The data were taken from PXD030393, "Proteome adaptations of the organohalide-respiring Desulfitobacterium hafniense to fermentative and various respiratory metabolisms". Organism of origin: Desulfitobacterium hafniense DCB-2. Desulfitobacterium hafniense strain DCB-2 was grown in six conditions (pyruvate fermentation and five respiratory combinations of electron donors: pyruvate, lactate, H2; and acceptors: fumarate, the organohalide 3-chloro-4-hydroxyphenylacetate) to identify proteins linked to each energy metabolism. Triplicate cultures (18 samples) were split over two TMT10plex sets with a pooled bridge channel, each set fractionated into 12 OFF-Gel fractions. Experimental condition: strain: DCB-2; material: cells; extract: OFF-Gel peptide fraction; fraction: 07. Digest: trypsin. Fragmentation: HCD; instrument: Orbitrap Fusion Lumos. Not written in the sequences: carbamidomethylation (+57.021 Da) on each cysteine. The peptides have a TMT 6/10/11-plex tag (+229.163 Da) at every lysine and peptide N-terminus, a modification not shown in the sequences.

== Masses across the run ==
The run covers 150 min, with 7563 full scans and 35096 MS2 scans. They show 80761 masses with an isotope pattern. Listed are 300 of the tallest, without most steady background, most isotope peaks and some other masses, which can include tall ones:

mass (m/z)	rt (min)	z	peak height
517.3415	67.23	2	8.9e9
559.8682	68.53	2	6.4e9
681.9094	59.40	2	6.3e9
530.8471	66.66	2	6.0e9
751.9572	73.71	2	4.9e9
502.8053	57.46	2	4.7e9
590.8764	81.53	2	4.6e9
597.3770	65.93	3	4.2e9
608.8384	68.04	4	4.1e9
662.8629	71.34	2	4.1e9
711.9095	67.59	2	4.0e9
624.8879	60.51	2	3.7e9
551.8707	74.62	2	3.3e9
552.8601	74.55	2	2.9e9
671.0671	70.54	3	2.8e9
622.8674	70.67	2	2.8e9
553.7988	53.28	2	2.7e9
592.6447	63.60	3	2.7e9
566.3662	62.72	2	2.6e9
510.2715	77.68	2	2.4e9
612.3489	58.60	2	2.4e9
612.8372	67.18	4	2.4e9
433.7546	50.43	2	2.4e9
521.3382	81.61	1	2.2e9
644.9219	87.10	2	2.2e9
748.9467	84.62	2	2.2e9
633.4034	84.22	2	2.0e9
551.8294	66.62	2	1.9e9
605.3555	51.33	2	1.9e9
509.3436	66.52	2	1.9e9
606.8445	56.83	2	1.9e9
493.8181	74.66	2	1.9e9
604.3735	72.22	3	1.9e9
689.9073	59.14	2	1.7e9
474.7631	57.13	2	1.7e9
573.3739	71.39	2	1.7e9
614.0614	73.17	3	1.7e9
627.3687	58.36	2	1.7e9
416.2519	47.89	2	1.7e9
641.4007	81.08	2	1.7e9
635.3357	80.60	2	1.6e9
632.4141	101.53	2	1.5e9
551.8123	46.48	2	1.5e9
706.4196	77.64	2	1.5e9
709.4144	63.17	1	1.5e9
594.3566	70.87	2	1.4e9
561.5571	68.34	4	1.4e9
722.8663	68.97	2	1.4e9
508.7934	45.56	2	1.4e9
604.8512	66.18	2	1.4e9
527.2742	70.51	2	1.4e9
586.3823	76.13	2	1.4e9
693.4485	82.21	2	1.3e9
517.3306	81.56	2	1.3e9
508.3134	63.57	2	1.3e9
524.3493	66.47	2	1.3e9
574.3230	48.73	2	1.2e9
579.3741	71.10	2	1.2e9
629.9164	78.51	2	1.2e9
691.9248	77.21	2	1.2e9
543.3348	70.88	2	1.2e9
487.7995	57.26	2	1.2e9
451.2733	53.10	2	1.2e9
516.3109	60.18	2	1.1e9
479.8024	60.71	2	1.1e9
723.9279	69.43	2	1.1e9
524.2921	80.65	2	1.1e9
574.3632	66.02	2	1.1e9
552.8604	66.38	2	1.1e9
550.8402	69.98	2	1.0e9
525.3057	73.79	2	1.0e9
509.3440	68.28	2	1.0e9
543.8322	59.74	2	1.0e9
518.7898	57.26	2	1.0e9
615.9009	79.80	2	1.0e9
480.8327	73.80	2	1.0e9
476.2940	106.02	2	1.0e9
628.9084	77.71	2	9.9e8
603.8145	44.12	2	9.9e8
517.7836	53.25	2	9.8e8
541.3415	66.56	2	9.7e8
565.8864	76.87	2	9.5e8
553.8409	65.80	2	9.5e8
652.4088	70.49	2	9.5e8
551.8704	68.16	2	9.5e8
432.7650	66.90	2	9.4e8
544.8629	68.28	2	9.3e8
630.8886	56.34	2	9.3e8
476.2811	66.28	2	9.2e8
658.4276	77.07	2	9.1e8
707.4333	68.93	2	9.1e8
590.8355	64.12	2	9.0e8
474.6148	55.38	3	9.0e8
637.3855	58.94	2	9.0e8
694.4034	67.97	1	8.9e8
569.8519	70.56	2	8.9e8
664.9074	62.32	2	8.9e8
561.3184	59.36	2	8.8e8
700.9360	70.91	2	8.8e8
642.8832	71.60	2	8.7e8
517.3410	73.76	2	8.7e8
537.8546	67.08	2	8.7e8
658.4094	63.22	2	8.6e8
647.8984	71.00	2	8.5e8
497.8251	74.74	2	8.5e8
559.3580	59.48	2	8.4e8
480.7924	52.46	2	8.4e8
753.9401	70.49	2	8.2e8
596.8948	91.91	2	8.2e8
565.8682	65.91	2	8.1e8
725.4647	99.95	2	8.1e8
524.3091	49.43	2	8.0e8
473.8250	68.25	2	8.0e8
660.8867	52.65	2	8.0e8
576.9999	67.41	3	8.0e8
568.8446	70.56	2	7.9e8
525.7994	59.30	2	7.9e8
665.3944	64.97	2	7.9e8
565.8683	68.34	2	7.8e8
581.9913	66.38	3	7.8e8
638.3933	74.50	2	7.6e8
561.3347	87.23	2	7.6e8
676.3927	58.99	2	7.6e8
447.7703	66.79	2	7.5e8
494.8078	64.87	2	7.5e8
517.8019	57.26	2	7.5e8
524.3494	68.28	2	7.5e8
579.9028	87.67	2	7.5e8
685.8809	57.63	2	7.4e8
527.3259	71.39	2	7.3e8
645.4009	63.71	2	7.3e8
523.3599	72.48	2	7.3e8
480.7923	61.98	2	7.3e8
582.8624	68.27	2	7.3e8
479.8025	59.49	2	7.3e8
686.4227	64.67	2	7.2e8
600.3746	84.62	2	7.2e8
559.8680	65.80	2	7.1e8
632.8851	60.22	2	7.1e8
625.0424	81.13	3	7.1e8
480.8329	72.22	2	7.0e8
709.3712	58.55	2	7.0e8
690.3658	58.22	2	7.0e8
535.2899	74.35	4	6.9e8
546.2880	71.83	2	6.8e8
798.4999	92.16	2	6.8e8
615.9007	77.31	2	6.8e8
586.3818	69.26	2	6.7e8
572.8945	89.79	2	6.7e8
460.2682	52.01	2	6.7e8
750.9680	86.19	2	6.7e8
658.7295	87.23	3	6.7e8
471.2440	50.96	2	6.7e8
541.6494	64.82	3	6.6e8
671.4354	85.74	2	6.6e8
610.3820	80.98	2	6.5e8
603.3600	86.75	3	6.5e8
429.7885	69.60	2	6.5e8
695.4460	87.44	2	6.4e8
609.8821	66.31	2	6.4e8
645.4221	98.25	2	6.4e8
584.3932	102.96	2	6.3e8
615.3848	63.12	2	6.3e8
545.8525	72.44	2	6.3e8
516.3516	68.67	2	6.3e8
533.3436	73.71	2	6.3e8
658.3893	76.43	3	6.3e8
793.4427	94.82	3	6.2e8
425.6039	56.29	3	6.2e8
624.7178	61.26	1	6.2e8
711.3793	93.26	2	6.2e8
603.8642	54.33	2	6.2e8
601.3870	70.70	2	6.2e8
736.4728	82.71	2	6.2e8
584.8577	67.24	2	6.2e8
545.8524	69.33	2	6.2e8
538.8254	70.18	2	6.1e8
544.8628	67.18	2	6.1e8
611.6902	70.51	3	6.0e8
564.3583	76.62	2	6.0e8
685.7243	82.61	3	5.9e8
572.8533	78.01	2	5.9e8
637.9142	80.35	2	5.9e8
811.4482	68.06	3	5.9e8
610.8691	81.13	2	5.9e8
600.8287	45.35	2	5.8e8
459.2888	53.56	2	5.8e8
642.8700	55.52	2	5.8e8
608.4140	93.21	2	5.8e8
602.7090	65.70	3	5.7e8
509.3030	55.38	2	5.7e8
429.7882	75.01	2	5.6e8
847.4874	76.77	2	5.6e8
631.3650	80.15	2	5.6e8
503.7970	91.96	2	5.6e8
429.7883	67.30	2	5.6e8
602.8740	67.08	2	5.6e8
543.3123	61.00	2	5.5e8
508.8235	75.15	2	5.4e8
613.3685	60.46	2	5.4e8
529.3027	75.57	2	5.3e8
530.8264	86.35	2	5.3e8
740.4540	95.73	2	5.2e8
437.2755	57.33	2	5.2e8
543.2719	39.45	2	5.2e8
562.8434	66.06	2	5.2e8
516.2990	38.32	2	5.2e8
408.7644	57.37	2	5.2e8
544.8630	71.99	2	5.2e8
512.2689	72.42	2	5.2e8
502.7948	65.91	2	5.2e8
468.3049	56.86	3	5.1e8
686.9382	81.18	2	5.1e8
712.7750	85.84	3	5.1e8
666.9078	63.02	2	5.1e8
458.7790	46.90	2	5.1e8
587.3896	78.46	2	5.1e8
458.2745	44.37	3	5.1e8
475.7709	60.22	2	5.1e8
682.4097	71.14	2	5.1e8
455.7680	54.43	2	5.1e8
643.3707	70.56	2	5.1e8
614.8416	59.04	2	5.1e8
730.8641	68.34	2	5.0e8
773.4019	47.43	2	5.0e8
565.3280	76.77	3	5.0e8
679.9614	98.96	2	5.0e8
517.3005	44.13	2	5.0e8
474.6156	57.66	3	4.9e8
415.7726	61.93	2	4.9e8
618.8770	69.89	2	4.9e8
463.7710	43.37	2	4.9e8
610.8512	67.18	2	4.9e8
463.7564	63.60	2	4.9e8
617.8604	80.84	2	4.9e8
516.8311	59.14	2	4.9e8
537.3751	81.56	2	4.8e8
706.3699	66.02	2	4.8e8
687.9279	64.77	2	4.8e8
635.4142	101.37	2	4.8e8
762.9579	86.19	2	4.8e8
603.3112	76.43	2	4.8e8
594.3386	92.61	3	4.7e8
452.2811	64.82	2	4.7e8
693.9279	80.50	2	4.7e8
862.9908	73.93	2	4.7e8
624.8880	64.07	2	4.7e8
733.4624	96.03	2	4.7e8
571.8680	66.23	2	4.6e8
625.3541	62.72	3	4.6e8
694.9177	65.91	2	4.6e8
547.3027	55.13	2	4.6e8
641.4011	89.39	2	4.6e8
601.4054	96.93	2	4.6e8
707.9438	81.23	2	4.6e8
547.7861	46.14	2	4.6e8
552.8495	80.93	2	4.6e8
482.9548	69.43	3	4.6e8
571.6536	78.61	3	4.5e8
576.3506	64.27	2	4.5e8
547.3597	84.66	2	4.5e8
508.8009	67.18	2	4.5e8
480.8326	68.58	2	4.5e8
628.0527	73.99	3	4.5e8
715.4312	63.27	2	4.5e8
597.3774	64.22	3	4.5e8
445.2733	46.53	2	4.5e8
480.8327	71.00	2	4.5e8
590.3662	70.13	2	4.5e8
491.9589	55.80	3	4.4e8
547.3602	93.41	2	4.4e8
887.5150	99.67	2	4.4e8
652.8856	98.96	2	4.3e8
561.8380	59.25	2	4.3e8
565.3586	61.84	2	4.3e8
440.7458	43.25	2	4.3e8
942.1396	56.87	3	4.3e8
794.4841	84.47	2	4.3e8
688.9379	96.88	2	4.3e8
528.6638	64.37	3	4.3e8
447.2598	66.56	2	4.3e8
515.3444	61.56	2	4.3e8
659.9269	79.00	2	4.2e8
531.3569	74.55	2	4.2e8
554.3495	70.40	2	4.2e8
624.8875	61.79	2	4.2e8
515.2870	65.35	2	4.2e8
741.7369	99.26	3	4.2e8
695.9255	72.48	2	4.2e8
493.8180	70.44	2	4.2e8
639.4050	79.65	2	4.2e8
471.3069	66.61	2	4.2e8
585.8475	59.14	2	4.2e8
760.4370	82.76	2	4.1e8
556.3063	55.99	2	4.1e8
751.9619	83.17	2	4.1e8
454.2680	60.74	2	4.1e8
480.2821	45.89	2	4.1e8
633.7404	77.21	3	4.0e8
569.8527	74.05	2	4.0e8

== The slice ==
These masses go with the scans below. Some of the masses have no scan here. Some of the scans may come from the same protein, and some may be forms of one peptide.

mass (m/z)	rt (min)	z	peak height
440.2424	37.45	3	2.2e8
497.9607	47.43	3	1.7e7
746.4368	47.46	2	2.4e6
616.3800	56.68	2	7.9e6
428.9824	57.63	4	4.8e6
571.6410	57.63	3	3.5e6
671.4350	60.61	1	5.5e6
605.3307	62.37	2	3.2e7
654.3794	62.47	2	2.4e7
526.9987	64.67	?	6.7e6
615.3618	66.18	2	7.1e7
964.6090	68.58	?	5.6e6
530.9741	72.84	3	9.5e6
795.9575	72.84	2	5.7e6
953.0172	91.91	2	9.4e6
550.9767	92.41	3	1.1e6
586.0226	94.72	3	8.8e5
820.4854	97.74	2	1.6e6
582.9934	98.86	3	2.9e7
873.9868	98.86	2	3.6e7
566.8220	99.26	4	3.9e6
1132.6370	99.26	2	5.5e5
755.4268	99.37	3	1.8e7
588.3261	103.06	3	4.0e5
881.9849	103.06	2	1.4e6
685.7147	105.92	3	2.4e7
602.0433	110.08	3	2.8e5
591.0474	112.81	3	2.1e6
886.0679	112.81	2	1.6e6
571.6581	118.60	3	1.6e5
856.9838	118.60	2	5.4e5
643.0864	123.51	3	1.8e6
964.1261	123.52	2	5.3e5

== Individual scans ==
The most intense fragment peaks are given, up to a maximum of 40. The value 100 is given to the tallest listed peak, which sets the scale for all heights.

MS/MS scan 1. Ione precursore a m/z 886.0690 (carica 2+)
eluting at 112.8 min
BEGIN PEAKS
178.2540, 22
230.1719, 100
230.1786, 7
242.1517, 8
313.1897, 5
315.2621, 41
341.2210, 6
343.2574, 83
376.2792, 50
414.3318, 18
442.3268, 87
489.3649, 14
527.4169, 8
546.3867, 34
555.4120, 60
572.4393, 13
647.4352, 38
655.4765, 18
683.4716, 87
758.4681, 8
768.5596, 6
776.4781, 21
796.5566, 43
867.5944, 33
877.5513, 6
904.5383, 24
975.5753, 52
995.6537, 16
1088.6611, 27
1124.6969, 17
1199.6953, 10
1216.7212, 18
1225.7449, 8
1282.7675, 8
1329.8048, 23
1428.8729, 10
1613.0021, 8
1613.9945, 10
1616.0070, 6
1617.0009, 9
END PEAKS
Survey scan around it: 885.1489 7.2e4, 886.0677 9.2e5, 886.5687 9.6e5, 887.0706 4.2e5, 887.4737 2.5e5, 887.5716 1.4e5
Proposed peptides:
#1 LVLQLAQETGIK: 99%
From: Periplasmic solute binding protein (Dhaf_2998, B8FYU8)
Annotation: tag ion at 230.1719; LQ internal at 242.1517; QLA internal at 313.1897; a_1 at 315.2621; VLQ internal at 341.2210; b_1 at 343.2574; y_1 at 376.2792; a_2 at 414.3318; b_2 at 442.3268; y_2 at 489.3649; a_3 at 527.4169; y_3 at 546.3867; b_3 at 555.4120; y_4 at 647.4352; a_4 at 655.4765; b_4 at 683.4716; y_5-H2O at 758.4681; a_5 at 768.5596; y_5 at 776.4781; b_5 at 796.5566; b_6 at 867.5944; precursor-NH3²⁺ at 877.5513; y_6 at 904.5383; y_7 at 975.5753; b_7 at 995.6537; y_8 at 1088.6611; b_8 at 1124.6969; y_9-NH3 at 1199.6953; y_9 at 1216.7212; b_9 at 1225.7449; b_10 at 1282.7675; y_10 at 1329.8048; y_11 at 1428.8729

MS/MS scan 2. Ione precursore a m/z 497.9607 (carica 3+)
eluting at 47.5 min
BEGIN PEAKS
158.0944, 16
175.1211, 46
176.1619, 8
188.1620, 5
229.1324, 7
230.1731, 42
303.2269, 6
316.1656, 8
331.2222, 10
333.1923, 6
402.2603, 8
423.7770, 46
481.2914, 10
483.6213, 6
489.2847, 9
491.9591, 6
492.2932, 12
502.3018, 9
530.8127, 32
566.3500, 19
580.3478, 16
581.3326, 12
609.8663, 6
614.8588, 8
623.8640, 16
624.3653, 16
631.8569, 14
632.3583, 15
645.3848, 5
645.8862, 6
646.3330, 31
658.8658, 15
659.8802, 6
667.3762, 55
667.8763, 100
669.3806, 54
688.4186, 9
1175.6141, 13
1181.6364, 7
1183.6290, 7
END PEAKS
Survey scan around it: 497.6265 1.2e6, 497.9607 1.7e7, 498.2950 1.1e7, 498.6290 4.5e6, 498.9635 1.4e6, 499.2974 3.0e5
Proposed peptides:
#1 TAEDKGVSAR: 99%
From: Methylenetetrahydrofolate reductase (Dhaf_0077, B8FY41)
Annotation: y_1-NH3 at 158.0944; y_1 at 175.1211; y_2-NH3 at 229.1324; tag ion at 230.1731; a_1 at 303.2269; y_3-NH3 at 316.1656; b_1 at 331.2222; y_3 at 333.1923; b_2 at 402.2603; y_6²⁺ at 423.7770; y_7²⁺ at 481.2914; y_5 at 489.2847; precursor-H2O³⁺ at 491.9591; b_5²⁺ at 502.3018; b_6²⁺ at 530.8127; b_7²⁺ at 580.3478; y_9²⁺ at 581.3326; b_8-H2O²⁺ at 614.8588; b_8²⁺ at 623.8640; b_8²⁺ M+1 at 624.3653; b_4 at 646.3330

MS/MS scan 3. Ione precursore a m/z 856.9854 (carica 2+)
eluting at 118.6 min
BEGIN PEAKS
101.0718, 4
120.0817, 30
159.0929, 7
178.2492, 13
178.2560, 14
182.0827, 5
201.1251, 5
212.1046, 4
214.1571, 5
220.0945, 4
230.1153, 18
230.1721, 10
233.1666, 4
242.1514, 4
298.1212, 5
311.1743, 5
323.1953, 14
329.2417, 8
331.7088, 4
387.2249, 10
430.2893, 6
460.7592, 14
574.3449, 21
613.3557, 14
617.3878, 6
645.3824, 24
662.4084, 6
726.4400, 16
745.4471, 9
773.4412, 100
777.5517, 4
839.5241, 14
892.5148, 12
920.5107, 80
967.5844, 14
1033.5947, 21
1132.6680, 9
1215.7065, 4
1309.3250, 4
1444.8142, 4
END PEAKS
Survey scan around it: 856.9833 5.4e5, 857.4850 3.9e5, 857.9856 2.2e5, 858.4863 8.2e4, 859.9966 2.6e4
Proposed peptides:
#1 VTSGAQFIVTQLGY: 99%
From: Methylenetetrahydrofolate reductase (Dhaf_0077, B8FY41)
Annotation: imm. Q at 101.0718; imm. F at 120.0817; y_1 at 182.0827; VT internal at 201.1251; TQ-H2O internal at 212.1046; QL-CO internal at 214.1571; TQ internal at 230.1153; tag ion at 230.1721; QL internal at 242.1514; b_1 at 329.2417; b_2 at 430.2893; b_4 at 574.3449; a_5 at 617.3878; b_5 at 645.3824; a_6 at 745.4471; b_6 at 773.4412; a_7 at 892.5148; b_7 at 920.5107; b_8 at 1033.5947; b_9 at 1132.6680; b_10-H2O at 1215.7065

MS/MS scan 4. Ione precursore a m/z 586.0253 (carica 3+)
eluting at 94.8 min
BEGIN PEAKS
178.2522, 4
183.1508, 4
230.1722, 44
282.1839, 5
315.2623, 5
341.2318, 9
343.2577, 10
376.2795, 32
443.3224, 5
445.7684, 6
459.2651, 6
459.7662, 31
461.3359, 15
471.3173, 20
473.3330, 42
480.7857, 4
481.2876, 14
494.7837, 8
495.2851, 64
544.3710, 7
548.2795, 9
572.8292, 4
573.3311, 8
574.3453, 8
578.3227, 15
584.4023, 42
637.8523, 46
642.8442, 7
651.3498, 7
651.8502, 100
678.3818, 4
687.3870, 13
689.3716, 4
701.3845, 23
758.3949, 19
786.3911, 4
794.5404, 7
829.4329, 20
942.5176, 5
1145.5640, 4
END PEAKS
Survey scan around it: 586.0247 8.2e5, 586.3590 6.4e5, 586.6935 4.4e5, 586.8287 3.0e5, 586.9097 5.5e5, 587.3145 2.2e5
Proposed peptides:
#1 AGLIPIAAEM[+15.9949]APK: 99%
From: Cobyrinate a,c-diamide synthase (cbiA, B8G244)
Annotation: tag ion at 230.1722; PIA internal at 282.1839; y_1 at 376.2795; a_3 at 443.3224; b_3 at 471.3173; y_2 at 473.3330; y_3 at 544.3710; y_9-NH3²⁺ at 578.3227; b_4 at 584.4023; b_6 at 794.5404

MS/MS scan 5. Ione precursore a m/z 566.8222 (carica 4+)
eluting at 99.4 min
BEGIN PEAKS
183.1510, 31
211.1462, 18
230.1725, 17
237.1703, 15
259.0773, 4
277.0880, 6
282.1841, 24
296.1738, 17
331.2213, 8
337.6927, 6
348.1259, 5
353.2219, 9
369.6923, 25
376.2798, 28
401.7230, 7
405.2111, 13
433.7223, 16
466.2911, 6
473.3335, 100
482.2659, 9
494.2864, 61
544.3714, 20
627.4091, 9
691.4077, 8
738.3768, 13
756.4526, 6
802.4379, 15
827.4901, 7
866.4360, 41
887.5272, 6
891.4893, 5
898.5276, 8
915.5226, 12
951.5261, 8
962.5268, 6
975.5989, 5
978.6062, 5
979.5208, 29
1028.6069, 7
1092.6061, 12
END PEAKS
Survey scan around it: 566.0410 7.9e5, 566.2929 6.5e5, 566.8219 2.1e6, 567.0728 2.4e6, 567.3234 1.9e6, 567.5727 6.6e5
Compared with scan 4, this peptide measures about 508.21 Da heavier. The peaks in common include scan 4's y_1, y_2 and y_3. Moved by the same mass: that scan's b_3 to 979.5208 (b_7 here), b_4 to 1092.6061 (b_8 here).
Proposed peptides:
#1 TYPM[+15.9949]AGLIPIAAEM[+15.9949]APK: 99%
From: Cobyrinate a,c-diamide synthase (cbiA, B8G244)
Annotation: IP-CO internal at 183.1510; IP internal at 211.1462; tag ion at 230.1725; y_2²⁺ at 237.1703; EM[+15.9949]-H2O internal at 259.0773; EM[+15.9949] internal at 277.0880; PIA internal at 282.1841; b_1 at 331.2213; y_4-NH3²⁺ at 337.6927; AEM[+15.9949] internal at 348.1259; PIAA internal at 353.2219; y_1 at 376.2798; y_5-H2O²⁺ at 401.7230; a_2 at 466.2911; y_2 at 473.3335; PIAAE internal at 482.2659; b_2 at 494.2864; y_3 at 544.3714; y_4-CH4SO at 627.4091; y_4 at 691.4077; b_4 at 738.3768; y_5-CH4SO at 756.4526; y_5-H2O at 802.4379; y_6-CH4SO at 827.4901; b_6 at 866.4360; y_6 at 891.4893; y_7-CH4SO at 898.5276; b_7-CH4SO at 915.5226; a_7 at 951.5261; y_7 at 962.5268; b_7 at 979.5208; b_8-CH4SO at 1028.6069; b_8 at 1092.6061

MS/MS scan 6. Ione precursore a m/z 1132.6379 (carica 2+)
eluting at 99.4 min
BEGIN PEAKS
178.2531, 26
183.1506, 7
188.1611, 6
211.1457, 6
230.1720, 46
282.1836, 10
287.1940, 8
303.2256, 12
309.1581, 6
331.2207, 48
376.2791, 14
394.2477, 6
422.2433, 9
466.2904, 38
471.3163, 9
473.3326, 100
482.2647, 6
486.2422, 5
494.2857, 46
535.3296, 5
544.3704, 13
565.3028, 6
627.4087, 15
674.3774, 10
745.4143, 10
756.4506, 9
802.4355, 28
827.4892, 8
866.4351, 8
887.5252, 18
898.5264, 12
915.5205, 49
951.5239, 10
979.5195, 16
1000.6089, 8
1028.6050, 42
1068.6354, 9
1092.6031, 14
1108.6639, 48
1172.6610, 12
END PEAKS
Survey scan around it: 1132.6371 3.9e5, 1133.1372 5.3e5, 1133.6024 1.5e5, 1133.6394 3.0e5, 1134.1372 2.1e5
The same neutral mass as scan 5, at another charge and at about the same time. The peaks in common include that scan's b_1, b_2, b_6, b_7, b_8, y_1, y_2 and y_3.
Proposed peptides:
#1 TYPM[+15.9949]AGLIPIAAEM[+15.9949]APK: 99%
From: Cobyrinate a,c-diamide synthase (cbiA, B8G244)
Annotation: IP-CO internal at 183.1506; IP internal at 211.1457; tag ion at 230.1720; PIA internal at 282.1836; a_1 at 303.2256; b_1 at 331.2207; y_1 at 376.2791; a_2 at 466.2904; y_2 at 473.3326; PIAAE internal at 482.2647; PM[+15.9949]AGL internal at 486.2422; b_2 at 494.2857; y_3 at 544.3704; y_4-CH4SO at 627.4087; y_4-NH3 at 674.3774; b_5-CH4SO at 745.4143; y_5-CH4SO at 756.4506; y_5-H2O at 802.4355; y_6-CH4SO at 827.4892; b_6 at 866.4351; y_7-CH4SO at 898.5264; b_7-CH4SO at 915.5205; a_7 at 951.5239; b_7 at 979.5195; b_8-CH4SO at 1028.6050; b_8 at 1092.6031; y_9-CH4SO at 1108.6639; y_9 at 1172.6610

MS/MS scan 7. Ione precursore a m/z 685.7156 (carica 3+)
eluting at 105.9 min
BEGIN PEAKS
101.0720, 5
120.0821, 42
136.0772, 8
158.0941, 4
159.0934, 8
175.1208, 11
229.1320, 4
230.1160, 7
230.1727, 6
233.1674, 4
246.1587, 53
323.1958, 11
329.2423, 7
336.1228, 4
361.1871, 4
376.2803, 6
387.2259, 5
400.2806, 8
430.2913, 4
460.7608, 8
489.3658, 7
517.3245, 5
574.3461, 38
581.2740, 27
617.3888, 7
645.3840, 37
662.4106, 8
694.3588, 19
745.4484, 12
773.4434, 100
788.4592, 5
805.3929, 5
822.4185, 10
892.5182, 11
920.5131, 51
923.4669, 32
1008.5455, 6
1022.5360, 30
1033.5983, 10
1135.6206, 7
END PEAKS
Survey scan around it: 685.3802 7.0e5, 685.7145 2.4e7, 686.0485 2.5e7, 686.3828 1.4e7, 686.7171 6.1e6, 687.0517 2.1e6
Against scan 3, this peptide measures about 342.17 Da heavier. Shared peaks include scan 3's b_1, b_2, b_4, b_5, b_6, b_7 and b_8.
Proposed peptides:
#1 VTSGAQFIVTQLGYDAR: 99%
From: Methylenetetrahydrofolate reductase (Dhaf_0077, B8FY41)
Annotation: imm. Q at 101.0720; imm. F at 120.0821; imm. Y at 136.0772; y_1-NH3 at 158.0941; y_1 at 175.1208; y_2-NH3 at 229.1320; TQ internal at 230.1160; tag ion at 230.1727; y_2 at 246.1587; b_1 at 329.2423; GYD internal at 336.1228; y_3 at 361.1871; b_2 at 430.2913; b_3 at 517.3245; b_4 at 574.3461; y_5 at 581.2740; a_5 at 617.3888; b_5 at 645.3840; y_6 at 694.3588; a_6 at 745.4484; b_6 at 773.4434; y_7-NH3 at 805.3929; y_7 at 822.4185; a_7 at 892.5182; b_7 at 920.5131; y_8 at 923.4669; y_9 at 1022.5360; b_8 at 1033.5983; y_10 at 1135.6206

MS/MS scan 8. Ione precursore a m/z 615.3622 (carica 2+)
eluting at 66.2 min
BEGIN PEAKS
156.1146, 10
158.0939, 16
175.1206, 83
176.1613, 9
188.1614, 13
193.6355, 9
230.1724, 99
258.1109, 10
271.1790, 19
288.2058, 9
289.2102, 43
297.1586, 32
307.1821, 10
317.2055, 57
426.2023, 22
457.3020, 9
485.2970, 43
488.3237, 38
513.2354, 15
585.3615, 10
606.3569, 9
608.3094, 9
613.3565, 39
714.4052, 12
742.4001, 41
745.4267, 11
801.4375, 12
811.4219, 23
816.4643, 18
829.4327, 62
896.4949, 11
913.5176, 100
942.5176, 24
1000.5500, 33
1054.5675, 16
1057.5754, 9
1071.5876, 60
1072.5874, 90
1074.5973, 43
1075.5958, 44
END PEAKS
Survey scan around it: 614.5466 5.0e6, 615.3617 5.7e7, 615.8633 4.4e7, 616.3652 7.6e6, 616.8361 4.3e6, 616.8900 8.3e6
Proposed peptides:
#1 SPAQESLLR: 99%
From: Cobyrinate a,c-diamide synthase (cbiA, B8G244)
Annotation: y_1-NH3 at 158.0939; y_1 at 175.1206; tag ion at 230.1724; QE internal at 258.1109; y_2-NH3 at 271.1790; y_2 at 288.2058; a_1 at 289.2102; PAQ internal at 297.1586; b_1 at 317.2055; PAQE internal at 426.2023; a_3 at 457.3020; b_3 at 485.2970; y_4 at 488.3237; PAQES internal at 513.2354; a_4 at 585.3615; precursor-H2O²⁺ at 606.3569; b_4 at 613.3565; a_5 at 714.4052; b_5 at 742.4001; y_6 at 745.4267; a_6 at 801.4375; b_6-H2O at 811.4219; y_7 at 816.4643; b_6 at 829.4327; y_8-NH3 at 896.4949; y_8 at 913.5176; b_7 at 942.5176

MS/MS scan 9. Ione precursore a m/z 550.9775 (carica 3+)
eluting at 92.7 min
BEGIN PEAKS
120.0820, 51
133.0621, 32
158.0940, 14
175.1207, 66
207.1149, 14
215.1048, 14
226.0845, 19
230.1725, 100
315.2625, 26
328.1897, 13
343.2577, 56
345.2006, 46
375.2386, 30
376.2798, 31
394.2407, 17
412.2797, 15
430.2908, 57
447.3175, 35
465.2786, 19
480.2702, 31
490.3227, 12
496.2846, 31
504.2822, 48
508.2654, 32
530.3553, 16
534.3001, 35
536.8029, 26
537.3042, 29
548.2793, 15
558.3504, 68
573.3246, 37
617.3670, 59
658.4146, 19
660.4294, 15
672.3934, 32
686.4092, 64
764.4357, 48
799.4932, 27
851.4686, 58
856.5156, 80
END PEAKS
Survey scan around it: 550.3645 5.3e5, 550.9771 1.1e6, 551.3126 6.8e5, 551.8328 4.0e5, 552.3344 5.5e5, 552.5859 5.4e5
Proposed peptides:
#1 LSQNQSFLESLR: 99%
From: Cobyrinate a,c-diamide synthase (cbiA, B8G244)
Annotation: imm. F at 120.0820; y_1-NH3 at 158.0940; y_1 at 175.1207; tag ion at 230.1725; a_1 at 315.2625; b_1 at 343.2577; y_3 at 375.2386; b_2-H2O at 412.2797; b_2 at 430.2908; y_4 at 504.2822; a_3 at 530.3553; b_3 at 558.3504; y_5 at 617.3670; b_4 at 672.3934; y_6 at 764.4357; y_7 at 851.4686

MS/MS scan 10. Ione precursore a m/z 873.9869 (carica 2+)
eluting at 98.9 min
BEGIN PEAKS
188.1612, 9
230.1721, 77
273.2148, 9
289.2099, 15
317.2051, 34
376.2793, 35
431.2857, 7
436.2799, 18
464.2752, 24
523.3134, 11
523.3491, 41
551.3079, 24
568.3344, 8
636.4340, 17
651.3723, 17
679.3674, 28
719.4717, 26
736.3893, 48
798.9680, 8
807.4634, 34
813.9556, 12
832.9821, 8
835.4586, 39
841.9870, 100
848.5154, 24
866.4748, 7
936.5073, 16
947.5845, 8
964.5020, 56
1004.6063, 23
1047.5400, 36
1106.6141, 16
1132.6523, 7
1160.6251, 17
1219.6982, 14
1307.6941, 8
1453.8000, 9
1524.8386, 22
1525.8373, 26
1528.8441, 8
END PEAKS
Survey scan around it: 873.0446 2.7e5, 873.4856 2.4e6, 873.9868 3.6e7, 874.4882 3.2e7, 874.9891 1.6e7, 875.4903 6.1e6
Proposed peptides:
#1 SFSQGVEM[+15.9949]IFK: 99%
From: Protein GrpE (grpE, B8FUN5)
Annotation: tag ion at 230.1721; a_1 at 289.2099; b_1 at 317.2051; y_1 at 376.2793; a_2 at 436.2799; b_2 at 464.2752; a_3 at 523.3134; y_2 at 523.3491; b_3 at 551.3079; y_3 at 636.4340; a_4 at 651.3723; b_4 at 679.3674; y_4-CH4SO at 719.4717; b_5 at 736.3893; a_6 at 807.4634; b_6 at 835.4586; precursor-CH4SO²⁺ at 841.9870; y_5-CH4SO at 848.5154; a_7 at 936.5073; y_6-CH4SO at 947.5845; b_7 at 964.5020; y_7-CH4SO at 1004.6063; b_8-CH4SO at 1047.5400; b_9-CH4SO at 1160.6251; y_9-CH4SO at 1219.6982; b_10-CH4SO at 1307.6941

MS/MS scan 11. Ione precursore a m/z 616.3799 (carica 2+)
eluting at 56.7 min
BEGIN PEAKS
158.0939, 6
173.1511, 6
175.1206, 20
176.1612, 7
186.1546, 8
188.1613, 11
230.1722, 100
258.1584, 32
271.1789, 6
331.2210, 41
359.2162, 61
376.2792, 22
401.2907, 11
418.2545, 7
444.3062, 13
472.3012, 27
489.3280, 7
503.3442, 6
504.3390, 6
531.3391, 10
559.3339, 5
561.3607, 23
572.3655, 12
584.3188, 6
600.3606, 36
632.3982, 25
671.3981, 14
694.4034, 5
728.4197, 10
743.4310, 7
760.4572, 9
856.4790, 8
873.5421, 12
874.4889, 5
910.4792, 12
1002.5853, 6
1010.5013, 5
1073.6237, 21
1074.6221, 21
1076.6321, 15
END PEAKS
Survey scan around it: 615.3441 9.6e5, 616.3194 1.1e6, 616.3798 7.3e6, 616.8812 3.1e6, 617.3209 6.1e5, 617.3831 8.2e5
Proposed peptides:
#1 ELQAGQK: 99%
From: Uncharacterized protein (Dhaf_2216, B8FSN8)
Annotation: tag ion at 230.1722; a_1 at 331.2210; b_1 at 359.2162; y_1 at 376.2792; a_2 at 444.3062; b_2 at 472.3012; y_2 at 504.3390; y_3 at 561.3607; a_3 at 572.3655; b_3 at 600.3606; y_4 at 632.3982; b_4 at 671.3981; b_5 at 728.4197; y_5-NH3 at 743.4310; y_5 at 760.4572; b_6 at 856.4790; y_6 at 873.5421

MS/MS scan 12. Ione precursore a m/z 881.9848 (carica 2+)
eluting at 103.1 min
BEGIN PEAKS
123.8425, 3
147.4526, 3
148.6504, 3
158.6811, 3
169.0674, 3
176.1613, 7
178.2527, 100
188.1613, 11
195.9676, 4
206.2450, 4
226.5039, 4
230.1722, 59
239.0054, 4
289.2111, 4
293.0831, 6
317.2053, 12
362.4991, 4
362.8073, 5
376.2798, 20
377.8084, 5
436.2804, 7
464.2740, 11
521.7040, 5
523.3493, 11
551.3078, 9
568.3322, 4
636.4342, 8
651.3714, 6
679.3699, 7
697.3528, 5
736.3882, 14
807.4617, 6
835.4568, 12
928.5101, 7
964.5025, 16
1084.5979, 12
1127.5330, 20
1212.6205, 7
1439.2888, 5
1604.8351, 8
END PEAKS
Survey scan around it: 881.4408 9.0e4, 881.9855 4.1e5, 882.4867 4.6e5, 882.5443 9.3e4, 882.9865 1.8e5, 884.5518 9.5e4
Against scan 10, the neutral mass is about 16.00 Da heavier. The peaks in common include scan 10's b_3, b_4, b_5, b_6, b_7, y_1, y_2 and y_3.
Proposed peptides:
#1 SFSQGVEM[+31.9898]IFK: 90%
From: Protein GrpE (grpE, B8FUN5)
Annotation: tag ion at 230.1722; a_1 at 289.2111; b_1 at 317.2053; y_1 at 376.2798; a_2 at 436.2804; b_2 at 464.2740; y_2 at 523.3493; b_3 at 551.3078; y_3 at 636.4342; a_4 at 651.3714; b_4 at 679.3699; b_5 at 736.3882; a_6 at 807.4617; b_6 at 835.4568; y_5 at 928.5101; b_7 at 964.5025; y_7 at 1084.5979; b_8 at 1127.5330

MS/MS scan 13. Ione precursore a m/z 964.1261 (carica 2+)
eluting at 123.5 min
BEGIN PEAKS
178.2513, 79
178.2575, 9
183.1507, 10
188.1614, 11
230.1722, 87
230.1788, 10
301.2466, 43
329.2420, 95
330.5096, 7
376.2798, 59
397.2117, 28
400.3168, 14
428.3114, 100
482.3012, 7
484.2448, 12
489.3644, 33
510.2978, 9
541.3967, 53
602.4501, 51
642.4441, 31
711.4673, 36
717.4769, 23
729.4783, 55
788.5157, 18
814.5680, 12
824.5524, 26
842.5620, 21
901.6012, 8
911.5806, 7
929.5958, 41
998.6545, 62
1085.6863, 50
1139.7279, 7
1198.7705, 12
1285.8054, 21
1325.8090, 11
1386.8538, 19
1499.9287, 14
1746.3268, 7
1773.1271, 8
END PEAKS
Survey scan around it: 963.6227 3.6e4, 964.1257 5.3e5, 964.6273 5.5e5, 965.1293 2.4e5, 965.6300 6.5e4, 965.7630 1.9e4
Proposed peptides:
#1 VVITSISPLADLIK: 99%
From: Periplasmic solute binding protein (Dhaf_2998, B8FYU8)
Annotation: tag ion at 230.1722; a_1 at 301.2466; b_1 at 329.2420; y_1 at 376.2798; PLAD internal at 397.2117; a_2 at 400.3168; b_2 at 428.3114; y_2 at 489.3644; PLADL internal at 510.2978; b_3 at 541.3967; y_3 at 602.4501; b_4 at 642.4441; b_5-H2O at 711.4673; y_4 at 717.4769; b_5 at 729.4783; y_5 at 788.5157; a_6 at 814.5680; b_6-H2O at 824.5524; b_6 at 842.5620; y_6 at 901.6012; b_7-H2O at 911.5806; b_7 at 929.5958; y_7 at 998.6545; y_8 at 1085.6863; b_9 at 1139.7279; y_9 at 1198.7705; y_10 at 1285.8054; b_11 at 1325.8090; y_11 at 1386.8538; y_12 at 1499.9287

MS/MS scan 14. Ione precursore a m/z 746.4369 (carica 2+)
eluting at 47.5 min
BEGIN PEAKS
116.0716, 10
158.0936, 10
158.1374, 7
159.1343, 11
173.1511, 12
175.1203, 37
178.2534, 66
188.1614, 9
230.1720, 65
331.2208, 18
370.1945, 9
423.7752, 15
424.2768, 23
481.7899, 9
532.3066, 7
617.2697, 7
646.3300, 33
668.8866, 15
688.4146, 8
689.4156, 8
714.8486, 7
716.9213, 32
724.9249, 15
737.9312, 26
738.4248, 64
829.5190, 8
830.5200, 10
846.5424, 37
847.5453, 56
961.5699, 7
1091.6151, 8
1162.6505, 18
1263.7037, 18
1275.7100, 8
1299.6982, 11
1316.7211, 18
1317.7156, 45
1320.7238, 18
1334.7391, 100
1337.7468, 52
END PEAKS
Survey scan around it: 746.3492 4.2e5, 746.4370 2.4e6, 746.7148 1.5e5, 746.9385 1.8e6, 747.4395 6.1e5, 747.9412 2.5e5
Same neutral mass as scan 2, in a different charge state and at about the same time. Shared peaks include that scan's b_1, b_4, y_1 and y_6²⁺.
Proposed peptides:
#1 TAEDKGVSAR: 90%
From: Methylenetetrahydrofolate reductase (Dhaf_0077, B8FY41)
Annotation: y_1-NH3 at 158.0936; y_1 at 175.1203; tag ion at 230.1720; b_1 at 331.2208; y_6²⁺ at 423.7752; b_4 at 646.3300; y_6-NH3 at 829.5190; y_6 at 846.5424; y_7 at 961.5699

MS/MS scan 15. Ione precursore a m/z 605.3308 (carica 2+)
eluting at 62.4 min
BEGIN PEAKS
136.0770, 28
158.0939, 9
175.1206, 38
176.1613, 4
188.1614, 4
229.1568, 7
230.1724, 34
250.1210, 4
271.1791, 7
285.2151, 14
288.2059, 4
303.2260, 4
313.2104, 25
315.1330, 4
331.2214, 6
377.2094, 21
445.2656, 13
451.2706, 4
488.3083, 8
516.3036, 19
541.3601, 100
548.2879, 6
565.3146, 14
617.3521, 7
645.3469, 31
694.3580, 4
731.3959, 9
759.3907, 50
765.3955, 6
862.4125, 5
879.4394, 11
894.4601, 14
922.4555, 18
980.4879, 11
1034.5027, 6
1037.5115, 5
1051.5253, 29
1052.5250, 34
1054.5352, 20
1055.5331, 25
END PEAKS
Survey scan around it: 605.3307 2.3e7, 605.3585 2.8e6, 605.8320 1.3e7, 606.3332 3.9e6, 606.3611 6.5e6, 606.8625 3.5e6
Proposed peptides:
#1 TNAENYLR: 99%
From: Periplasmic solute binding protein (Dhaf_2998, B8FYU8)
Annotation: imm. Y at 136.0770; y_1-NH3 at 158.0939; y_1 at 175.1206; tag ion at 230.1724; y_2-NH3 at 271.1791; y_2 at 288.2059; a_1 at 303.2260; NAE internal at 315.1330; b_1 at 331.2214; b_2 at 445.2656; y_3 at 451.2706; a_3 at 488.3083; b_3 at 516.3036; y_4-NH3 at 548.2879; y_4 at 565.3146; a_4 at 617.3521; b_4 at 645.3469; y_5 at 694.3580; a_5 at 731.3959; b_5 at 759.3907; y_6 at 765.3955; y_7-NH3 at 862.4125; y_7 at 879.4394; a_6 at 894.4601; b_6 at 922.4555

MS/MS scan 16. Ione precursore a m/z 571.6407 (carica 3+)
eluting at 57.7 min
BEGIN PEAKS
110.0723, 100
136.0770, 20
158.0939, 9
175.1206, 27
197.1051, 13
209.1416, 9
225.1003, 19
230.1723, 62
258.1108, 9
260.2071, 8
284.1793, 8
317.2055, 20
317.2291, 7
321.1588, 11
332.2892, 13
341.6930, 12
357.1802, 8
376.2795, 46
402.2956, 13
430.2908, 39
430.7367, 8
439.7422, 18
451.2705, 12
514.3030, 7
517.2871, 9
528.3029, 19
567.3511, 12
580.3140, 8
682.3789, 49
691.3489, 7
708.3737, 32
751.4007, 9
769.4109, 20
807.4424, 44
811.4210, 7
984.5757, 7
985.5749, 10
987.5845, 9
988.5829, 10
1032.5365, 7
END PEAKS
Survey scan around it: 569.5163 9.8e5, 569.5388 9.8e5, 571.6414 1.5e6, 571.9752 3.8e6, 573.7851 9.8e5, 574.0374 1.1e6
Proposed peptides:
#1 SLHDSHVQELYR: 99%
From: Transcriptional regulator, ArsR family (Dhaf_0928, B8FYA4)
Annotation: imm. H at 110.0723; imm. Y at 136.0770; y_1-NH3 at 158.0939; y_1 at 175.1206; SH-CO internal at 197.1051; SH internal at 225.1003; tag ion at 230.1723; QE internal at 258.1108; b_3²⁺ at 284.1793; b_1 at 317.2055; y_2-NH3 at 321.1588; b_4²⁺ at 341.6930; VQE internal at 357.1802; a_2 at 402.2956; b_2 at 430.2908; y_3 at 451.2705; b_3 at 567.3511; y_4 at 580.3140; b_4 at 682.3789; y_5-NH3 at 691.3489; y_5 at 708.3737; b_5-H2O at 751.4007; b_5 at 769.4109; y_6 at 807.4424

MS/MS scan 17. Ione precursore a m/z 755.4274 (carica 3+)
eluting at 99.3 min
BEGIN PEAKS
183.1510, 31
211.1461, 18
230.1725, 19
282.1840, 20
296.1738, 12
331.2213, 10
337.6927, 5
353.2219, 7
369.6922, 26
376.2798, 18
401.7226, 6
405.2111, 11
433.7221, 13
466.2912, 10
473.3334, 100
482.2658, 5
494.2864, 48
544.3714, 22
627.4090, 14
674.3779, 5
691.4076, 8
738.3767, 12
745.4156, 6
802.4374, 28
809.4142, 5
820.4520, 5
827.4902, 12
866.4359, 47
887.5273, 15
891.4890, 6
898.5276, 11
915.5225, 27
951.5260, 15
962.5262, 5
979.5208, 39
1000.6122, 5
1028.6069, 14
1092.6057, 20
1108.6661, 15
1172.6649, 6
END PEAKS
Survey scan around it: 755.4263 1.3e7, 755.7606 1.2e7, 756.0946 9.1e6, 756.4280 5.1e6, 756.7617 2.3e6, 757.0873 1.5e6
The same neutral mass as scan 5, in a different charge state and at about the same time. The peaks in common include that scan's b_7, b_8, y_1, y_2, y_3, y_4, y_6 and y_7.
Proposed peptides:
#1 TYPM[+15.9949]AGLIPIAAEM[+15.9949]APK: 99%
From: Cobyrinate a,c-diamide synthase (cbiA, B8G244)
Annotation: IP-CO internal at 183.1510; IP internal at 211.1461; tag ion at 230.1725; PIA internal at 282.1840; b_1 at 331.2213; y_4-NH3²⁺ at 337.6927; PIAA internal at 353.2219; y_1 at 376.2798; y_5-H2O²⁺ at 401.7226; a_2 at 466.2912; y_2 at 473.3334; PIAAE internal at 482.2658; b_2 at 494.2864; y_3 at 544.3714; y_4-CH4SO at 627.4090; y_4-NH3 at 674.3779; y_4 at 691.4076; b_4 at 738.3767; b_5-CH4SO at 745.4156; y_5-H2O at 802.4374; b_5 at 809.4142; y_5 at 820.4520; y_6-CH4SO at 827.4902; b_6 at 866.4359; y_6 at 891.4890; y_7-CH4SO at 898.5276; b_7-CH4SO at 915.5225; a_7 at 951.5260; y_7 at 962.5262; b_7 at 979.5208; b_8-CH4SO at 1028.6069; b_8 at 1092.6057; y_9-CH4SO at 1108.6661; y_9 at 1172.6649

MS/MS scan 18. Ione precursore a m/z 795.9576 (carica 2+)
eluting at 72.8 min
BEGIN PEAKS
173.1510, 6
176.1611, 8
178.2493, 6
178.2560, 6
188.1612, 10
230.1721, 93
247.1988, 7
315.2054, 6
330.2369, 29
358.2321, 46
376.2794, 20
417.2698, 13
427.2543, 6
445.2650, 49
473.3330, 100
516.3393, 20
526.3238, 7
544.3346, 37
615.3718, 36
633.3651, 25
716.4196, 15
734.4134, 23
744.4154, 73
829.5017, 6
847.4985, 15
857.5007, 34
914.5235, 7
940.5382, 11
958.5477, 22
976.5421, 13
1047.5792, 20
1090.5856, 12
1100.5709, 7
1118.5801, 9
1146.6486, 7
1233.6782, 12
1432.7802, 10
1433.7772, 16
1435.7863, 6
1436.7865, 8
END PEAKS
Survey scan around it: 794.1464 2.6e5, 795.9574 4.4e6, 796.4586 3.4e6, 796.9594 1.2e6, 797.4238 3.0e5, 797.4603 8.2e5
Proposed peptides:
#1 QSVAELTCPK: 99%
From: Cobyrinate a,c-diamide synthase (cbiA, B8G244)
Annotation: tag ion at 230.1721; a_1 at 330.2369; b_1 at 358.2321; y_1 at 376.2794; a_2 at 417.2698; b_2-H2O at 427.2543; b_2 at 445.2650; y_2 at 473.3330; a_3 at 516.3393; b_3-H2O at 526.3238; b_3 at 544.3346; b_4 at 615.3718; y_3 at 633.3651; a_5 at 716.4196; y_4 at 734.4134; b_5 at 744.4154; a_6 at 829.5017; y_5 at 847.4985; b_6 at 857.5007; b_7-H2O at 940.5382; b_7 at 958.5477; y_6 at 976.5421; y_7 at 1047.5792; a_8 at 1090.5856; b_8-H2O at 1100.5709; b_8 at 1118.5801; y_8 at 1146.6486; y_9 at 1233.6782

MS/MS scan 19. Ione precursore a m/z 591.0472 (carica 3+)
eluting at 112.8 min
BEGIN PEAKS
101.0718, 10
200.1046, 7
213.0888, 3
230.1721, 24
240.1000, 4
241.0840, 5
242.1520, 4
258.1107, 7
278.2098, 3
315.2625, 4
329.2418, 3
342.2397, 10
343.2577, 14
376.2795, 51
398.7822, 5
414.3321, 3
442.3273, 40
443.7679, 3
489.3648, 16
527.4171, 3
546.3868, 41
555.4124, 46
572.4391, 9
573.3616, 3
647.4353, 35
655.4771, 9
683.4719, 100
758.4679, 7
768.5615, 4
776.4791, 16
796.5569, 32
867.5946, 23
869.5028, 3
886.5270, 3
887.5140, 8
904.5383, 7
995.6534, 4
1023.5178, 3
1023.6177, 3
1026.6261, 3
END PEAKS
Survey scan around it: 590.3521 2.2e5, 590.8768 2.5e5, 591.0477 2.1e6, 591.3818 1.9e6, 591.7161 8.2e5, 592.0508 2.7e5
The same neutral mass as scan 1, at another charge and at about the same time. Shared peaks include scan 1's b_6, b_7, y_1, y_2, y_3, y_4, y_5 and y_6.
Proposed peptides:
#1 LVLQLAQETGIK: 99%
From: Periplasmic solute binding protein (Dhaf_2998, B8FYU8)
Annotation: imm. Q at 101.0718; AQ internal at 200.1046; tag ion at 230.1721; QE-H2O internal at 240.1000; LQ internal at 242.1520; QE internal at 258.1107; a_1 at 315.2625; b_1 at 343.2577; y_1 at 376.2795; a_2 at 414.3321; b_2 at 442.3273; y_6-H2O²⁺ at 443.7679; y_2 at 489.3648; a_3 at 527.4171; y_3 at 546.3868; b_3 at 555.4124; y_4 at 647.4353; a_4 at 655.4771; b_4 at 683.4719; y_5-H2O at 758.4679; a_5 at 768.5615; y_5 at 776.4791; b_5 at 796.5569; b_6 at 867.5946; y_6-H2O at 886.5270; y_6-NH3 at 887.5140; y_6 at 904.5383; b_7 at 995.6534

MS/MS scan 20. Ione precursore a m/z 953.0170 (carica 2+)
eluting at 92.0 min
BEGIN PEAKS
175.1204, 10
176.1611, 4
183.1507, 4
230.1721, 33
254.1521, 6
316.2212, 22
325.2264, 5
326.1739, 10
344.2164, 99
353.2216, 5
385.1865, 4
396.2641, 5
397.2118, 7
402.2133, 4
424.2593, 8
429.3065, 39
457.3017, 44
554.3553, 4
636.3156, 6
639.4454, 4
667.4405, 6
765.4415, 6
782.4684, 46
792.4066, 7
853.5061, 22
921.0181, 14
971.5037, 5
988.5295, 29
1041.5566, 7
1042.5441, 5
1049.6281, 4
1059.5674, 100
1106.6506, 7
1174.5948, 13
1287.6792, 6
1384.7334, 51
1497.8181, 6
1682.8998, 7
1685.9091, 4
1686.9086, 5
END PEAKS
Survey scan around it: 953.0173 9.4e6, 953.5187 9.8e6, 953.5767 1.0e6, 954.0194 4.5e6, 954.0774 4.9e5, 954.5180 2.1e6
Proposed peptides:
#1 NLPLDAPVGVAYSGM[+15.9949]R: 99%
From: Methylenetetrahydrofolate reductase (Dhaf_0077, B8FY41)
Annotation: y_1 at 175.1204; tag ion at 230.1721; PVG internal at 254.1521; a_1 at 316.2212; PLD internal at 326.1739; b_1 at 344.2164; PVGV internal at 353.2216; PLDA internal at 397.2118; y_4-CH4SO at 402.2133; PVGVA internal at 424.2593; a_2 at 429.3065; b_2 at 457.3017; b_3 at 554.3553; y_6-CH4SO at 636.3156; a_4 at 639.4454; b_4 at 667.4405; b_5-NH3 at 765.4415; b_5 at 782.4684; y_8-CH4SO at 792.4066; b_6 at 853.5061; precursor-CH4SO²⁺ at 921.0181; y_10-CH4SO at 988.5295; b_8 at 1049.6281; y_11-CH4SO at 1059.5674; b_9 at 1106.6506; y_12-CH4SO at 1174.5948; y_13-CH4SO at 1287.6792; y_14-CH4SO at 1384.7334; y_15-CH4SO at 1497.8181

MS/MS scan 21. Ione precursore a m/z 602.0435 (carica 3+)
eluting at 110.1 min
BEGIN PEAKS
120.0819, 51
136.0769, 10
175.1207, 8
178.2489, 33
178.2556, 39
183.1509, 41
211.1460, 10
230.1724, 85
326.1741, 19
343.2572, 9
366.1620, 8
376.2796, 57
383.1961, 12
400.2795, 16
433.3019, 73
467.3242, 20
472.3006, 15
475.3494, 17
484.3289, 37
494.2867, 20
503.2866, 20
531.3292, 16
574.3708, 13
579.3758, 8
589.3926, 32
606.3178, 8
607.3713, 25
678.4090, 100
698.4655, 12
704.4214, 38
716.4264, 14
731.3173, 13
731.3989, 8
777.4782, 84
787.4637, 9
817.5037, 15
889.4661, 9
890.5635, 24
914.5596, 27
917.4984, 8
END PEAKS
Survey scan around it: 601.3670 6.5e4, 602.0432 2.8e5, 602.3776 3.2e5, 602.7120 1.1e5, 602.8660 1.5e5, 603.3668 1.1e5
Proposed peptides:
#1 YTIAVIPLDGVGK: 99%
From: Isocitrate/isopropylmalate dehydrogenase (Dhaf_1796, B8FQF2)
Annotation: imm. Y at 136.0769; IP-CO internal at 183.1509; IP internal at 211.1460; tag ion at 230.1724; PLD internal at 326.1741; y_1 at 376.2796; PLDG internal at 383.1961; y_2 at 433.3019; b_2 at 494.2867; a_3 at 579.3758; y_4 at 589.3926; b_3 at 607.3713; b_4 at 678.4090; y_5 at 704.4214; b_5 at 777.4782; y_6 at 817.5037; b_6 at 890.5635; y_7 at 914.5596

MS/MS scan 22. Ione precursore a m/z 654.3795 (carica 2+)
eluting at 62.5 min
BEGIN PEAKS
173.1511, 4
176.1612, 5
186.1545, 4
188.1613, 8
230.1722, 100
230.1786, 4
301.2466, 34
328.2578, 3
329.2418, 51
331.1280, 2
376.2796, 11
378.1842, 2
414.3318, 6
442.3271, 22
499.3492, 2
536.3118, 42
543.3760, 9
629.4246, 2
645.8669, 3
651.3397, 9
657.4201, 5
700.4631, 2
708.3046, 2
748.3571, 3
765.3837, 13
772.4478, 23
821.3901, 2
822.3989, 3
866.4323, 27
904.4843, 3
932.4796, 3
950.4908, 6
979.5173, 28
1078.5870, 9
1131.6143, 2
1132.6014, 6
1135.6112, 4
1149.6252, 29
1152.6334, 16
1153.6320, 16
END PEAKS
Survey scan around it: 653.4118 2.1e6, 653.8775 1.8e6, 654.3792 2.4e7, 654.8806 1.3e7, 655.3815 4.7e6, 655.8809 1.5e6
Proposed peptides:
#1 VITNDCK: 99%
From: Methylenetetrahydrofolate reductase (Dhaf_0077, B8FY41)
Annotation: tag ion at 230.1722; a_1 at 301.2466; b_1 at 329.2418; TND internal at 331.1280; y_1 at 376.2796; a_2 at 414.3318; b_2 at 442.3271; y_2 at 536.3118; b_3 at 543.3760; a_4 at 629.4246; precursor-NH3²⁺ at 645.8669; y_3 at 651.3397; b_4 at 657.4201; y_4-NH3 at 748.3571; y_4 at 765.3837; b_5 at 772.4478; y_5 at 866.4323; a_6 at 904.4843; b_6 at 932.4796; y_6 at 979.5173

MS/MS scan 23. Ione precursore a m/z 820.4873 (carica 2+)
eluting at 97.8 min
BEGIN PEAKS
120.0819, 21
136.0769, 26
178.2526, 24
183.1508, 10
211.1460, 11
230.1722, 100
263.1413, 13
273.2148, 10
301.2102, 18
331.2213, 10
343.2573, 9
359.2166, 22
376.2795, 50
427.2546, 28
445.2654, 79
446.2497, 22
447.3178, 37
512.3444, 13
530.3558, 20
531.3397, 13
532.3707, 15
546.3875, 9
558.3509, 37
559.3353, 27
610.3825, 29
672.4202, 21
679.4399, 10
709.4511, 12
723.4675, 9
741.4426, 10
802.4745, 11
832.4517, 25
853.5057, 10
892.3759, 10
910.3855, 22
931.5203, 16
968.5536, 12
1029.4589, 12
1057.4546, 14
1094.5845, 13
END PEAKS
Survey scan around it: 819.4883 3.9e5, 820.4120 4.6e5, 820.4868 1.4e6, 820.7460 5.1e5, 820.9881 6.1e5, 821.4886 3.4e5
Proposed peptides:
#1 ESLICVYVAK: 99%
From: Ribosomal protein L7AE family protein (Dhaf_0416, B8G1W0)
Annotation: imm. Y at 136.0769; tag ion at 230.1722; a_1 at 331.2213; b_1 at 359.2166; y_1 at 376.2795; b_2 at 446.2497; y_2 at 447.3178; a_3 at 531.3397; y_3 at 546.3875; b_3 at 559.3353; b_4 at 672.4202; y_4 at 709.4511; b_5 at 832.4517; b_6 at 931.5203; y_6 at 968.5536; b_7 at 1094.5845

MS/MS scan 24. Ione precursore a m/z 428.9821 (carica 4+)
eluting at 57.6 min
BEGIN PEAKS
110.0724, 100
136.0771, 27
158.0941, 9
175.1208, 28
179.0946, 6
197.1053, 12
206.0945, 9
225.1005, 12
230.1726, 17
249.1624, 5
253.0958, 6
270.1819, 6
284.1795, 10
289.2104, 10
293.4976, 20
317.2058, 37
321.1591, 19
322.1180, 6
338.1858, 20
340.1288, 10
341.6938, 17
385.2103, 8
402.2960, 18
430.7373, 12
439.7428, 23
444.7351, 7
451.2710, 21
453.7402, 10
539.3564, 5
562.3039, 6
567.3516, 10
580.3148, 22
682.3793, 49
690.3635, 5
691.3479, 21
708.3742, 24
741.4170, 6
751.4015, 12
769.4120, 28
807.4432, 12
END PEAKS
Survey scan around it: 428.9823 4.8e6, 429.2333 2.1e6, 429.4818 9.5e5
The same neutral mass as scan 16, at another charge and at about the same time. The peaks in common include scan 16's b_4, b_4²⁺, b_5, y_1, y_3, y_4, y_5 and y_6.
Proposed peptides:
#1 SLHDSHVQELYR: 99%
From: Transcriptional regulator, ArsR family (Dhaf_0928, B8FYA4)
Annotation: imm. H at 110.0724; imm. Y at 136.0771; y_1-NH3 at 158.0941; y_1 at 175.1208; SH-CO internal at 197.1053; SH internal at 225.1005; tag ion at 230.1726; HD internal at 253.0958; b_3²⁺ at 284.1795; a_1 at 289.2104; b_1 at 317.2058; y_2-NH3 at 321.1591; HDS-H2O internal at 322.1180; y_2 at 338.1858; HDS internal at 340.1288; b_4²⁺ at 341.6938; b_5²⁺ at 385.2103; a_2 at 402.2960; b_6-H2O²⁺ at 444.7351; y_3 at 451.2710; b_6²⁺ at 453.7402; a_3 at 539.3564; y_4-H2O at 562.3039; b_3 at 567.3516; y_4 at 580.3148; b_4 at 682.3793; y_5-H2O at 690.3635; y_5-NH3 at 691.3479; y_5 at 708.3742; a_5 at 741.4170; b_5-H2O at 751.4015; b_5 at 769.4120; y_6 at 807.4432

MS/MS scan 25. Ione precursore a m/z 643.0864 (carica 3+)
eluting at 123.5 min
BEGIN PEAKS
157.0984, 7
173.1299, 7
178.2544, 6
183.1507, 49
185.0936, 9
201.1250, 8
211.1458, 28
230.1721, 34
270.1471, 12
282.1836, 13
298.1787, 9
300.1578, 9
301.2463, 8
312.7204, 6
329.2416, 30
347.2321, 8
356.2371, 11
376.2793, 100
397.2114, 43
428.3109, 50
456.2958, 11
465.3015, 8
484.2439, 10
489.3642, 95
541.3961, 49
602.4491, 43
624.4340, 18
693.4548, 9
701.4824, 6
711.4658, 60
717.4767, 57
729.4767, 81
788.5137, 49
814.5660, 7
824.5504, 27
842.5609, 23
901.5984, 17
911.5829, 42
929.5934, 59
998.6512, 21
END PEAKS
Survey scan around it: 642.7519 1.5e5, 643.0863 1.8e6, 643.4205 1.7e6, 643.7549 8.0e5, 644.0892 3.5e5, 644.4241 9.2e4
The same neutral mass as scan 13, in a different charge state and at about the same time. The peaks in common include that scan's b_7, y_1, y_2, y_3, y_4, y_5, y_6 and y_7.
Proposed peptides:
#1 VVITSISPLADLIK: 99%
From: Periplasmic solute binding protein (Dhaf_2998, B8FYU8)
Annotation: SP-CO internal at 157.0984; SI-CO internal at 173.1299; PL-CO internal at 183.1507; SP internal at 185.0936; SI internal at 201.1250; PL internal at 211.1458; tag ion at 230.1721; PLA internal at 282.1836; ISP internal at 298.1787; LAD internal at 300.1578; a_1 at 301.2463; b_1 at 329.2416; y_1 at 376.2793; PLAD internal at 397.2114; b_2 at 428.3109; y_2 at 489.3642; b_3 at 541.3961; y_3 at 602.4491; b_4-H2O at 624.4340; a_5 at 701.4824; b_5-H2O at 711.4658; y_4 at 717.4767; b_5 at 729.4767; y_5 at 788.5137; a_6 at 814.5660; b_6-H2O at 824.5504; b_6 at 842.5609; y_6 at 901.5984; b_7-H2O at 911.5829; b_7 at 929.5934; y_7 at 998.6512

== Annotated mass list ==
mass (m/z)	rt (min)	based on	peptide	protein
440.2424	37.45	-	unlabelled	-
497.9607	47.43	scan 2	TAEDKGVSAR	Methylenetetrahydrofolate reductase (B8FY41)
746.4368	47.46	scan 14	TAEDKGVSAR	Methylenetetrahydrofolate reductase (B8FY41)
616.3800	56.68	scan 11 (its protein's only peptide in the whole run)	ELQAGQK	Uncharacterized protein (B8FSN8) (rests on one peptide)
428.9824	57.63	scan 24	SLHDSHVQELYR	Transcriptional regulator, ArsR family (B8FYA4)
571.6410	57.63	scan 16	SLHDSHVQELYR	Transcriptional regulator, ArsR family (B8FYA4)
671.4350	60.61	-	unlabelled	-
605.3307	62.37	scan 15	TNAENYLR	Periplasmic solute binding protein (B8FYU8)
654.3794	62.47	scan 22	VITNDCK	Methylenetetrahydrofolate reductase (B8FY41)
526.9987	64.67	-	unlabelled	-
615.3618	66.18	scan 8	SPAQESLLR	cbiA
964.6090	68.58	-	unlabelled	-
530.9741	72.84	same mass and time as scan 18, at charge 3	QSVAELTCPK	cbiA
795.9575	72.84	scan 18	QSVAELTCPK	cbiA
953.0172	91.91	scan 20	NLPLDAPVGVAYSGM[+15.9949]R	Methylenetetrahydrofolate reductase (B8FY41)
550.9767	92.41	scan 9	LSQNQSFLESLR	cbiA
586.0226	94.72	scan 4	AGLIPIAAEM[+15.9949]APK	cbiA
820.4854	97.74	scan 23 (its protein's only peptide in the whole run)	ESLICVYVAK	Ribosomal protein L7AE family protein (B8G1W0) (rests on one peptide)
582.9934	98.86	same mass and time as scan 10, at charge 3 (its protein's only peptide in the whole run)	SFSQGVEM[+15.9949]IFK	grpE (rests on one peptide)
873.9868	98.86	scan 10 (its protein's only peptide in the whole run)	SFSQGVEM[+15.9949]IFK	grpE (rests on one peptide)
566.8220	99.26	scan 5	TYPM[+15.9949]AGLIPIAAEM[+15.9949]APK	cbiA
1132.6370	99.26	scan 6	TYPM[+15.9949]AGLIPIAAEM[+15.9949]APK	cbiA
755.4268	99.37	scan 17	TYPM[+15.9949]AGLIPIAAEM[+15.9949]APK	cbiA
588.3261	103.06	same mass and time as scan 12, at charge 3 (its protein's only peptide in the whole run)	SFSQGVEM[+31.9898]IFK	grpE (rests on one peptide)
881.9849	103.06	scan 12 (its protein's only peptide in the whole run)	SFSQGVEM[+31.9898]IFK	grpE (rests on one peptide)
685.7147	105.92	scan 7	VTSGAQFIVTQLGYDAR	Methylenetetrahydrofolate reductase (B8FY41)
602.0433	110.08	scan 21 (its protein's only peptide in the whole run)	YTIAVIPLDGVGK	Isocitrate/isopropylmalate dehydrogenase (B8FQF2) (rests on one peptide)
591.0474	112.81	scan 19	LVLQLAQETGIK	Periplasmic solute binding protein (B8FYU8)
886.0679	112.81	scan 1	LVLQLAQETGIK	Periplasmic solute binding protein (B8FYU8)
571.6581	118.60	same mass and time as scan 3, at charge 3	VTSGAQFIVTQLGY	Methylenetetrahydrofolate reductase (B8FY41)
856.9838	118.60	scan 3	VTSGAQFIVTQLGY	Methylenetetrahydrofolate reductase (B8FY41)
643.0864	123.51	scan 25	VVITSISPLADLIK	Periplasmic solute binding protein (B8FYU8)
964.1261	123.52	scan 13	VVITSISPLADLIK	Periplasmic solute binding protein (B8FYU8)

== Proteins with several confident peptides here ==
- Scans 1, 13, 15, 19 and 25: 3 peptides of Periplasmic solute binding protein (Dhaf_2998, B8FYU8). These scans cover residues 39-52, 192-199 and 282-293 of its 328 residues.
- Scans 2, 3, 7, 14, 20 and 22: 5 peptides of Methylenetetrahydrofolate reductase (Dhaf_0077, B8FY41). These scans cover residues 189-205, 261-270, 351-366 and 404-410 of its 523 residues.
- Scans 4, 5, 6, 8, 9, 17 and 18: 5 peptides of Cobyrinate a,c-diamide synthase (cbiA, B8G244). These scans cover residues 157-165, 240-249, 338-349 and 379-395 of its 488 residues.